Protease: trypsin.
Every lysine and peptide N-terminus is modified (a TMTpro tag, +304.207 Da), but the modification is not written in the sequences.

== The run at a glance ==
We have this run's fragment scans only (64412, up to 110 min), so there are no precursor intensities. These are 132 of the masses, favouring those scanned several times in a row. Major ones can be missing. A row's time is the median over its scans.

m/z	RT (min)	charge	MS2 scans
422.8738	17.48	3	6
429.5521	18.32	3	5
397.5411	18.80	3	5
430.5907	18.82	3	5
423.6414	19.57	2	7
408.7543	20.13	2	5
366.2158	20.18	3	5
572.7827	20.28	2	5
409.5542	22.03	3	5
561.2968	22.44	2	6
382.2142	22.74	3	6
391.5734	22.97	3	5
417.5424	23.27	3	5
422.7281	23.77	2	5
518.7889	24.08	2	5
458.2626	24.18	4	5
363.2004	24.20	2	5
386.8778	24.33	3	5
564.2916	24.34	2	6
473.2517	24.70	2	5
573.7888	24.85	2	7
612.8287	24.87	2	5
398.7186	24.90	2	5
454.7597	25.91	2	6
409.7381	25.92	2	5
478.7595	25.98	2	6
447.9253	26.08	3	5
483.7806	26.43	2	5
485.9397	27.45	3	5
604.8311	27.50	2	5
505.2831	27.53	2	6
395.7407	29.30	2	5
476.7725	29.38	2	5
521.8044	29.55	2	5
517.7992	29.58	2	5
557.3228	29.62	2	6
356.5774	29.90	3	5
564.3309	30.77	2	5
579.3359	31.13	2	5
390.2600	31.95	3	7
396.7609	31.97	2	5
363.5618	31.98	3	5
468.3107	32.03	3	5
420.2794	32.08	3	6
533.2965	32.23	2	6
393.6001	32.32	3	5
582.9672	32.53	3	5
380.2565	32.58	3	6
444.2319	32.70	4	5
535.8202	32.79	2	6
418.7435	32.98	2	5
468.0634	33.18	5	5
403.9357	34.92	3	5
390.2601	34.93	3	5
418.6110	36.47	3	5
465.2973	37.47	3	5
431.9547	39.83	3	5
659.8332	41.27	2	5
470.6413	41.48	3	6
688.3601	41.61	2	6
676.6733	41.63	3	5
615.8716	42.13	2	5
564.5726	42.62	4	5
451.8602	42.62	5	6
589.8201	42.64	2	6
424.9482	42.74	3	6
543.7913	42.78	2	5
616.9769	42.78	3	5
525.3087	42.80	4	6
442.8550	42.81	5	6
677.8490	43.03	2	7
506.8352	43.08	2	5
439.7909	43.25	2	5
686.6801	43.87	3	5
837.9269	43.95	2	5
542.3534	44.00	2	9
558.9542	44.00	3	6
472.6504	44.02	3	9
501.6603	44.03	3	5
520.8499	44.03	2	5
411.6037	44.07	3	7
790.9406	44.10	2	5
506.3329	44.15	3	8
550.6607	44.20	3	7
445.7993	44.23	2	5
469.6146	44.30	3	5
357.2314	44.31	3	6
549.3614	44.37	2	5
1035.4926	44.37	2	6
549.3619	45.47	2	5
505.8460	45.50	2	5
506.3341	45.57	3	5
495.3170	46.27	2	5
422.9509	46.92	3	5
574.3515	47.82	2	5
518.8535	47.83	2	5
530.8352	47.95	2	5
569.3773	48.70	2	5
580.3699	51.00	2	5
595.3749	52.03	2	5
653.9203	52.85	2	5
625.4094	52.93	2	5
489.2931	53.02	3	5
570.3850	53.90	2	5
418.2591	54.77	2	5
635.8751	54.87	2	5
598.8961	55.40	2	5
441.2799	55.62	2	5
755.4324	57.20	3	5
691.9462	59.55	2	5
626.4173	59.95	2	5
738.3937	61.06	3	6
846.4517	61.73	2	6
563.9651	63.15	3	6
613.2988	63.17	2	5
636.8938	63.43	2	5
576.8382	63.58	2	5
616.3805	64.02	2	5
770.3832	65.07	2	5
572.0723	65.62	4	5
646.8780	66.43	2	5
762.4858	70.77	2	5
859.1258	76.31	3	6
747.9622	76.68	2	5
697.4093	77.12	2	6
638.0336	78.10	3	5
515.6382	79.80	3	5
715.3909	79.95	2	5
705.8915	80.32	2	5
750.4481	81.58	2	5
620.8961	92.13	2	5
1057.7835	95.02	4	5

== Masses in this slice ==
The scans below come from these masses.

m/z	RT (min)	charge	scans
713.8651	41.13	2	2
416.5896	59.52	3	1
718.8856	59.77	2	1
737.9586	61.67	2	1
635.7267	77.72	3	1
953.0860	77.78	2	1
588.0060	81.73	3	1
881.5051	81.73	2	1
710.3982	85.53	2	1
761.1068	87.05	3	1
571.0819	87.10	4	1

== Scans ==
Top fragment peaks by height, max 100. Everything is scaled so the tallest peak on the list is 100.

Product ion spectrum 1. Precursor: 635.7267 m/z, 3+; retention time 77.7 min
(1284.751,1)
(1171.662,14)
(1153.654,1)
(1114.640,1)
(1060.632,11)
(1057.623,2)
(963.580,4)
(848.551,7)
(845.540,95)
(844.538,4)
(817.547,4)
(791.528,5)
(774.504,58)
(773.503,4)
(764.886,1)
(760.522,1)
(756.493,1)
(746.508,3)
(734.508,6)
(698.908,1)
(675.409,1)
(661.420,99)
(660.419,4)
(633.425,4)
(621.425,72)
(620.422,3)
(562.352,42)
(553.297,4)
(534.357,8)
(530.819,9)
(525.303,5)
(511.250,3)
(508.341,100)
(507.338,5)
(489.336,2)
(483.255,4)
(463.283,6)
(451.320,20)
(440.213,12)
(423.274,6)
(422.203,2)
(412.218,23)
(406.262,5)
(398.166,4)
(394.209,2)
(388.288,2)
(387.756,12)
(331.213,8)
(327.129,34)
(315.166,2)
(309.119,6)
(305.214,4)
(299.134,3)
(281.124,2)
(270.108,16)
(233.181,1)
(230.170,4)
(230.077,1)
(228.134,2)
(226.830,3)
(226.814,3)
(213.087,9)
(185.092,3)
Possible identities:
- TGVVLAPDGGILGK, 99%
Annotation:
  508.341 y2
  661.420 b4
  845.540 b6
  621.425 y3
  774.504 b5
  562.352 b3
  327.129 int PDGG
  451.320 y1
  270.108 int PDG
  1171.662 b10
  387.756 y5-NH3++
  440.213 int PDGGI
  1060.632 y8
  213.087 int PD
  530.819 y8++
  534.357 a3
  848.551 y6
  463.283 b2
  734.508 y4
  791.528 y5
  406.262 b1
  305.214 whole tag
  963.580 y7
  633.425 a4
  553.297 int PDGGIL
  817.547 a6
  746.508 a5
  185.092 int PD-CO
  228.134 int GGI
  1057.623 b8
  230.077 int DGG
  1284.751 b11
  1114.640 b9
  1153.654 b10-H2O
  756.493 b5-H2O

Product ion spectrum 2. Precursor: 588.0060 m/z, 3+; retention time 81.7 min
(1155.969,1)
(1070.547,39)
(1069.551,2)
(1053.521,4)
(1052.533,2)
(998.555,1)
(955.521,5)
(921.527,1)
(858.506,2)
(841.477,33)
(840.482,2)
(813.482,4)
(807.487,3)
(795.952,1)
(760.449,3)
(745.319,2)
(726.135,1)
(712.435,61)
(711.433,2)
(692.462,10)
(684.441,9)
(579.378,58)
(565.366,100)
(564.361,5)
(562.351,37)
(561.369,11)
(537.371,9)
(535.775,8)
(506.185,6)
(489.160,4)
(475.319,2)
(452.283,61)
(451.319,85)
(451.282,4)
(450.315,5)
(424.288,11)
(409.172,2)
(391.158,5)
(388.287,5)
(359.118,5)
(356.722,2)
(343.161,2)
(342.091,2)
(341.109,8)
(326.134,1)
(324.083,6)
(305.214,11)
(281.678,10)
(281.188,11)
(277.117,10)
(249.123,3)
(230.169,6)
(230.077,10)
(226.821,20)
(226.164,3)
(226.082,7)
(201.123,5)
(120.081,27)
Possible identities:
- FIFENDLQK, 99%
Annotation:
  565.366 b2
  451.319 y1
  452.283 b1
  712.435 b3
  579.378 y2
  1070.547 b6
  562.351 y2-NH3
  841.477 b4
  120.081 imm(F)
  305.214 whole tag
  424.288 a1
  561.369 y2-H2O
  277.117 int FE
  692.462 y3
  281.678 y2-NH3++
  230.077 int ND
  684.441 a3
  537.371 a2
  341.109 int END-H2O
  506.185 int FEND
  359.118 int END
  391.158 int FEN
  955.521 b5
  1053.521 b6-NH3
  813.482 a4
  807.487 y4
  226.164 y1++
  249.123 int FE-CO
  343.161 int NDL
  1052.533 b6-H2O
  921.527 y5

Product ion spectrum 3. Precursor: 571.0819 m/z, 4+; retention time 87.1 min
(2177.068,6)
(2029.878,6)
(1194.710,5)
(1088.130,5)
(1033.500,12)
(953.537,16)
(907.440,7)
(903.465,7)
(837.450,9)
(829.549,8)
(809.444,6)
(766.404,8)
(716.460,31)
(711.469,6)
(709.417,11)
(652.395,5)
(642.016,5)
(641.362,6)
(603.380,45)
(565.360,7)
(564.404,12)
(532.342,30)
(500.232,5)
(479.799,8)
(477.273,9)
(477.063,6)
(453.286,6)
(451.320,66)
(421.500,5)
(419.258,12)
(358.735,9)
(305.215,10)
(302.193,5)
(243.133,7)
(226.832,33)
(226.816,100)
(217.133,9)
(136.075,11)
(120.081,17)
Possible identities:
- NIALIEAADLPFGSNK, 99%
Annotation:
  451.320 y1
  603.380 b3
  716.460 b4
  532.342 b2
  120.081 imm(F)
  953.537 y6
  419.258 b1
  709.417 y4
  305.215 whole tag
  477.273 y6++
  829.549 b5
  565.360 y2
  243.133 int IE
  652.395 y3

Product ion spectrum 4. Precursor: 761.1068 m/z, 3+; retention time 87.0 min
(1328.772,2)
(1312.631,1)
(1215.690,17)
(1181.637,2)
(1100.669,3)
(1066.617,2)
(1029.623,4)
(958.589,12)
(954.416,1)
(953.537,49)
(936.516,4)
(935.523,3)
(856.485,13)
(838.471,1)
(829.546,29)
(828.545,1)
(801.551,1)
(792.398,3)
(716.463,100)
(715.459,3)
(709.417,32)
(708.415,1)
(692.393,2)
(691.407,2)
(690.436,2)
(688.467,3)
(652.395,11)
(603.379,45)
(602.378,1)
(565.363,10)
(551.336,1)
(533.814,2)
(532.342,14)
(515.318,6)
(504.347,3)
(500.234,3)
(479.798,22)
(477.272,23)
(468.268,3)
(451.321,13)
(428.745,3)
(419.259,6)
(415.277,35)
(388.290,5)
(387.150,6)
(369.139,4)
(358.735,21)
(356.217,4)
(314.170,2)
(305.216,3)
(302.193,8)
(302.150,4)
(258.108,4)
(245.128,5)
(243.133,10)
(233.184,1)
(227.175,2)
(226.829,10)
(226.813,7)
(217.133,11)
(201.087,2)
Same neutral mass as scan 3, in a different charge state and at about the same time. Recurring here: that scan's b4, b5, y1, y2, y3, y4, y6 and y6++.
Possible identities:
- NIALIEAADLPFGSNK, 99%
Annotation:
  716.463 b4
  953.537 y6
  603.379 b3
  709.417 y4
  829.546 b5
  477.272 y6++
  1215.690 b9
  532.342 b2
  451.321 y1
  856.485 y5
  958.589 b6
  217.133 int PF-CO
  652.395 y3
  565.363 y2
  243.133 int IE
  515.318 b2-NH3
  419.259 b1
  387.150 int EAAD
  245.128 int PF
  258.108 int AAD
  936.516 y6-NH3
  302.150 int PFG
  356.217 int LIE
  1029.623 b7
  935.523 y6-H2O
  468.268 y6-H2O++
  305.216 whole tag
  1100.669 b8
  428.745 y5++
  688.467 a4
  504.347 a2
  314.170 int IEA
  533.814 y7++
  692.393 y4-NH3
  691.407 y4-H2O
  1328.772 b10
  201.087 int EA
  227.175 int LI
  1066.617 y7
  801.551 a5
  838.471 y5-H2O

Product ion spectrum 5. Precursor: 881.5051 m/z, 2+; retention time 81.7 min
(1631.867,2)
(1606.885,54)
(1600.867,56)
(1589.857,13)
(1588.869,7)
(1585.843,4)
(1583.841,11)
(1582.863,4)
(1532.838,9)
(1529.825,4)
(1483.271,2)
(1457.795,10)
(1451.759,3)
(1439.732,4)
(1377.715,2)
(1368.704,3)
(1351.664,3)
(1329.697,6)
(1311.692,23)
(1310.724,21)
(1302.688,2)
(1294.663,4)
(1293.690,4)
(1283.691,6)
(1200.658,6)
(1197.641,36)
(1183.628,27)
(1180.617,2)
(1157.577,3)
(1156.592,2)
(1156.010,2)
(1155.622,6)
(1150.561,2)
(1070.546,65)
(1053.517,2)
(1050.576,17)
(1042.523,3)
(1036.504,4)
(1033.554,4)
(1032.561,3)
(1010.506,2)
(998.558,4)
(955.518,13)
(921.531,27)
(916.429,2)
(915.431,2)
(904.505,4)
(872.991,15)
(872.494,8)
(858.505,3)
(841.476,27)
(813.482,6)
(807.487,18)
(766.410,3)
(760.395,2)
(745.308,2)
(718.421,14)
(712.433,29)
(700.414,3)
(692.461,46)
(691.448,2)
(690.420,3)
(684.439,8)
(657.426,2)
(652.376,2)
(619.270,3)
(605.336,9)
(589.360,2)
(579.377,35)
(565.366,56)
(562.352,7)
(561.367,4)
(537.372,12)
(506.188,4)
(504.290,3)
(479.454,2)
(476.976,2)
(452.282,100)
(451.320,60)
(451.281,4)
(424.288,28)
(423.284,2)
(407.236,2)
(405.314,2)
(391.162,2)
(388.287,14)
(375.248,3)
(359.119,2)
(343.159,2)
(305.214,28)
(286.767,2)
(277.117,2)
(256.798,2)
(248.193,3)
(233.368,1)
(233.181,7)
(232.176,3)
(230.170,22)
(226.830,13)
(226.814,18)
Same neutral mass as scan 2, in a different charge state and at about the same time. The peaks in common include scan 2's b4, b5, b6, y1, y2, y3, y4 and y5.
Possible identities:
- FIFENDLQK, 99%
Annotation:
  452.282 b1
  1070.546 b6
  451.320 y1
  565.366 b2
  692.461 y3
  1197.641 y7
  579.377 y2
  712.433 b3
  305.214 whole tag
  424.288 a1
  841.476 b4
  921.531 y5
  1183.628 b7
  1311.692 b8
  1310.724 y8
  807.487 y4
  1050.576 y6
  872.991 precursor-NH3++
  955.518 b5
  537.372 a2
  684.439 a3
  872.494 precursor-H2O++
  562.352 y2-NH3
  1283.691 a8
  813.482 a4
  904.505 y5-NH3
  1294.663 b8-NH3
  561.367 y2-H2O
  506.188 int FEND
  1033.554 y6-NH3
  1032.561 y6-H2O
  1180.617 y7-NH3
  1053.517 b6-NH3
  343.159 int NDL
  277.117 int FE
  359.119 int END
  391.162 int FEN

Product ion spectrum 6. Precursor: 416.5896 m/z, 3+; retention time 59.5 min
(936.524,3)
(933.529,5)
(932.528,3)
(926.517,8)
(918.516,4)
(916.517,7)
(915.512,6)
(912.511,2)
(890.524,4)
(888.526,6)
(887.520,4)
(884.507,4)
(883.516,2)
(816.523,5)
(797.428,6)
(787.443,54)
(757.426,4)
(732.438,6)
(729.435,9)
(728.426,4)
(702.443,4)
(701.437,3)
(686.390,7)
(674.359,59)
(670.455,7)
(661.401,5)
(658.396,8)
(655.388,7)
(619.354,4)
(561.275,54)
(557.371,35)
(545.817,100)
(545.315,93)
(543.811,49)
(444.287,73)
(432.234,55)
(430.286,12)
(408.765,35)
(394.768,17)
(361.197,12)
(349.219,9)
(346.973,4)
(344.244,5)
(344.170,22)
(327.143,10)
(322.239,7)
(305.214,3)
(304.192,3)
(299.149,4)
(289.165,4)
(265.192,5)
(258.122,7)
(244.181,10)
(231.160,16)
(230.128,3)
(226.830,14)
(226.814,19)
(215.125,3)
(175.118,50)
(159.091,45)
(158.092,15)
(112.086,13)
Possible identities:
- RILEAWR, 99%
Annotation:
  444.287 b5++
  674.359 y5
  432.234 y3
  787.443 y6
  561.275 y4
  175.118 y1
  159.091 imm(W)
  408.765 b4++
  557.371 b2-NH3
  344.170 y2-NH3
  231.160 b1++
  158.092 y1-NH3
  112.086 imm(R-NH3)
  361.197 y2
  670.455 b3-NH3
  258.122 int AW
  344.244 b3++
  816.523 b4
  230.128 int AW-CO
  305.214 whole tag

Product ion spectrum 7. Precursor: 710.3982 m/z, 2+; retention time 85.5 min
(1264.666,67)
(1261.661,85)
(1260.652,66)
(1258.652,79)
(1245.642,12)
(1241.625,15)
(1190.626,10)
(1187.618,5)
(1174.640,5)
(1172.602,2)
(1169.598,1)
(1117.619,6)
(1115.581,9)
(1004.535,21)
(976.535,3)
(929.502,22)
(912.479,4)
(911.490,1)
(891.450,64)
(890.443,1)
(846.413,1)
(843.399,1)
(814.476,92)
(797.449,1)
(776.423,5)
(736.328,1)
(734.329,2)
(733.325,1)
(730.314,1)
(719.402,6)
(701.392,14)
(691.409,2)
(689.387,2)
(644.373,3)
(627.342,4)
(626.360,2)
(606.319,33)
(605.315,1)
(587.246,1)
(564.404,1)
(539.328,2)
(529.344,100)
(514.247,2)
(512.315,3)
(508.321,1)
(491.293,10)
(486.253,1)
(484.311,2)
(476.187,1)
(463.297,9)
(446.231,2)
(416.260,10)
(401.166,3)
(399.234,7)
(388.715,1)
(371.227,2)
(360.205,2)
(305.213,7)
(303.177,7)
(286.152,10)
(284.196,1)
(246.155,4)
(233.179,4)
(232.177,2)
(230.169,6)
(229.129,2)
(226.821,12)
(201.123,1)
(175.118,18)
Possible identities:
- WDLGDIIGAR, 99%
Annotation:
  529.344 y5
  814.476 y8
  891.450 b5
  606.319 b2
  929.502 y9
  1004.535 b6
  175.118 y1
  701.392 y7
  416.260 y4
  491.293 b1
  286.152 y3-NH3
  463.297 a1
  399.234 y4-NH3
  305.213 whole tag
  303.177 y3
  1117.619 b7
  719.402 b3
  776.423 b4
  1174.640 b8
  627.342 y6-NH3
  912.479 y9-NH3
  246.155 y2
  512.315 y5-NH3
  401.166 int DLGD
  976.535 a6
  644.373 y6
  229.129 y2-NH3
  626.360 y6-H2O
  691.409 a3
  797.449 y8-NH3
  284.196 int IIG
  911.490 y9-H2O

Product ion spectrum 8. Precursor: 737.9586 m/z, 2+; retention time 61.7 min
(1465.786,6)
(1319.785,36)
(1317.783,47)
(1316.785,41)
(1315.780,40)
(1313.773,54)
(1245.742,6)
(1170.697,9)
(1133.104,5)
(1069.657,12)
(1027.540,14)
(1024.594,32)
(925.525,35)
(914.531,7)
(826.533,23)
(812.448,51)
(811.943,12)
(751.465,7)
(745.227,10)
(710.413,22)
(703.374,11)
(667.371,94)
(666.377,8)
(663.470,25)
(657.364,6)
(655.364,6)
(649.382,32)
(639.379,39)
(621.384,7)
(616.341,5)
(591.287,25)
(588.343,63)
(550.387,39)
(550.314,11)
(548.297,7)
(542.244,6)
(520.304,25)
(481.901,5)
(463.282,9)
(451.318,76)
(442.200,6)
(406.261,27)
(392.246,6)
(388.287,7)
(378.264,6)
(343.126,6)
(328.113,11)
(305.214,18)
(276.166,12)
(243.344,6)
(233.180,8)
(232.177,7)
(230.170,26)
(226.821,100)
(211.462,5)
Possible identities:
- TGSVYIVK, 99%
Annotation:
  451.318 y1
  812.448 b5
  550.387 y2
  925.525 b6
  1024.594 b7
  649.382 b4
  406.261 b1
  663.470 y3
  826.533 y4
  305.214 whole tag
  1069.657 y7
  550.314 b3
  463.282 b2
  621.384 a4
  378.264 a1

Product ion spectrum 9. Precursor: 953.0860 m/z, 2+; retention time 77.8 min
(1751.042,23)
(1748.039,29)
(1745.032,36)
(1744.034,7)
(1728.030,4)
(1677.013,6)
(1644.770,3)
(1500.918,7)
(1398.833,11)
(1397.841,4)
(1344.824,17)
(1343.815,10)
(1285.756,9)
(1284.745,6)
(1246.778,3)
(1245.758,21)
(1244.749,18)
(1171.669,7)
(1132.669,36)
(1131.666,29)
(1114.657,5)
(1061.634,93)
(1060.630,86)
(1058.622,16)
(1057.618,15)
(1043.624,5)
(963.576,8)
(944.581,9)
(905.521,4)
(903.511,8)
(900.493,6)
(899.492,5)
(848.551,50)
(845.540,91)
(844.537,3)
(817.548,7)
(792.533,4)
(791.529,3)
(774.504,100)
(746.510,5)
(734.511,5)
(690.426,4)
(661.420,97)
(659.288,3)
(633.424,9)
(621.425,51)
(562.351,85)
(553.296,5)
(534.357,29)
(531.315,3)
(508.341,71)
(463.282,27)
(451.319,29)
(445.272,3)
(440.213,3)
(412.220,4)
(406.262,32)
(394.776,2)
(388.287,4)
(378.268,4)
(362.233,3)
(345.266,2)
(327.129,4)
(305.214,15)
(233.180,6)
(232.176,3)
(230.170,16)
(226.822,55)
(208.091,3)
Same neutral mass as scan 1, in a different charge state and at about the same time. Recurring here: scan 1's y1, y2, y3, y4, y5, y6, y7 and y8.
Possible identities:
- TGVVLAPDGGILGK, 99%
Annotation:
  774.504 b5
  661.420 b4
  1061.634 y8 isotope
  845.540 b6
  1060.630 y8
  562.351 b3
  508.341 y2
  621.425 y3
  848.551 y6
  1132.669 y9 isotope
  406.262 b1
  534.357 a3
  451.319 y1
  1131.666 y9
  463.282 b2
  1245.758 y10 isotope
  1244.749 y10
  1058.622 b8 isotope
  305.214 whole tag
  1057.618 b8
  1343.815 y11
  633.424 a4
  944.581 precursor-NH3++
  1285.756 b11 isotope
  963.576 y7
  817.548 a6
  1171.669 b10
  1284.745 b11
  553.296 int PDGGIL
  734.511 y4
  746.510 a5
  1397.841 b12
  378.268 a1
  327.129 int PDGG
  791.529 y5
  440.213 int PDGGI
  445.272 b2-H2O

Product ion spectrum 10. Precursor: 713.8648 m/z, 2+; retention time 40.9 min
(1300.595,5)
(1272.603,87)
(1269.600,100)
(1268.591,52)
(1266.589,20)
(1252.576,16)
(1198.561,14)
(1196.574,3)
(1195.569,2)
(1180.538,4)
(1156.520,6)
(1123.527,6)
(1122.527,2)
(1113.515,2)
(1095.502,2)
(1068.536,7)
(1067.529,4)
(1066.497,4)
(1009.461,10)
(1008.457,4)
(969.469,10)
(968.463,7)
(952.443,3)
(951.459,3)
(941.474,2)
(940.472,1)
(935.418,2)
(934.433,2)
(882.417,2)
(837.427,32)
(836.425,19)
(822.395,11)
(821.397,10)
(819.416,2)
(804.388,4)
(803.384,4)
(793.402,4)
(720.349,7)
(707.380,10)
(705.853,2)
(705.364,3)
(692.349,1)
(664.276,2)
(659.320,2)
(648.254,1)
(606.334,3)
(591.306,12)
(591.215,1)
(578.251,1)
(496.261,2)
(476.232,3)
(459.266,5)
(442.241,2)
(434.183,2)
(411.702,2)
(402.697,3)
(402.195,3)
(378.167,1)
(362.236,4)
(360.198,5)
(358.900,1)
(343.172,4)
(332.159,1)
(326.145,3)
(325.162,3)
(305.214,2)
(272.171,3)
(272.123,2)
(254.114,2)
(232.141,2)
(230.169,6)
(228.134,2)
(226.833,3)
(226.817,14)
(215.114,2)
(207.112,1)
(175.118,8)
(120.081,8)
Possible identities:
- GGGDETFVQGR, 99%
Annotation:
  836.425 y7
  591.306 b4
  707.380 y6
  821.397 b6
  175.118 y1
  120.081 imm(F)
  720.349 b5
  968.463 b7
  360.198 y3
  459.266 y4
  343.172 y3-NH3
  803.384 b6-H2O
  793.402 a6
  1067.529 b8
  362.236 b1
  606.334 y5
  951.459 y8
  476.232 y8++
  305.214 whole tag
  232.141 y2
  934.433 y8-NH3
  442.241 y4-NH3
  215.114 y2-NH3
  692.349 a5
  940.472 a7
  378.167 int ETF

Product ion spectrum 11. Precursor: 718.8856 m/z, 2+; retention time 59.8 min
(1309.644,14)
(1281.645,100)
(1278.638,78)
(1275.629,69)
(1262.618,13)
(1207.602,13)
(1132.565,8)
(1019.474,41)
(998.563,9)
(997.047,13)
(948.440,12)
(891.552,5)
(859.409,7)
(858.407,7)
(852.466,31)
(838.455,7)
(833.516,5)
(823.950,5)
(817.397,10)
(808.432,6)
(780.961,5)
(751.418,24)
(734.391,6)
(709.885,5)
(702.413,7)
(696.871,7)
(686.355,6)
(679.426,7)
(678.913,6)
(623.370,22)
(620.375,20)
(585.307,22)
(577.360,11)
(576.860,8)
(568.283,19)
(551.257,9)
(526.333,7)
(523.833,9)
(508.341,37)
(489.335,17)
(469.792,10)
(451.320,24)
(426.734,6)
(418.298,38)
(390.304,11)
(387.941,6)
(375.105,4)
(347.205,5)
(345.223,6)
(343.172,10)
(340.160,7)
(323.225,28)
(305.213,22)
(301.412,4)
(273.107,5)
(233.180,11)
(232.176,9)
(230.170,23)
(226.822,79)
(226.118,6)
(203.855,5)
Possible identities:
- LAMMTPQNAR, 99%
Annotation:
  1019.474 y9
  418.298 b1
  852.466 b5
  751.418 b4
  305.213 whole tag
  585.307 y5
  620.375 b3
  568.283 y5-NH3
  489.335 b2
  948.440 y8
  390.304 a1
  817.397 y7
  343.172 y3-NH3
  340.160 int PQN
  686.355 y6
  709.885 precursor-H2O++

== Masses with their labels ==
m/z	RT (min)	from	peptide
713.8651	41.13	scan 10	GGGDETFVQGR
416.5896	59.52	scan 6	RILEAWR
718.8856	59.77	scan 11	LAMMTPQNAR
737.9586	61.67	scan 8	TGSVYIVK
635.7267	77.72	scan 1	TGVVLAPDGGILGK
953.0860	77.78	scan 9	TGVVLAPDGGILGK
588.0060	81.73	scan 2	FIFENDLQK
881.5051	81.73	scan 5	FIFENDLQK
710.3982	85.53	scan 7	WDLGDIIGAR
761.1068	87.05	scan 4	NIALIEAADLPFGSNK
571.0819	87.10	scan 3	NIALIEAADLPFGSNK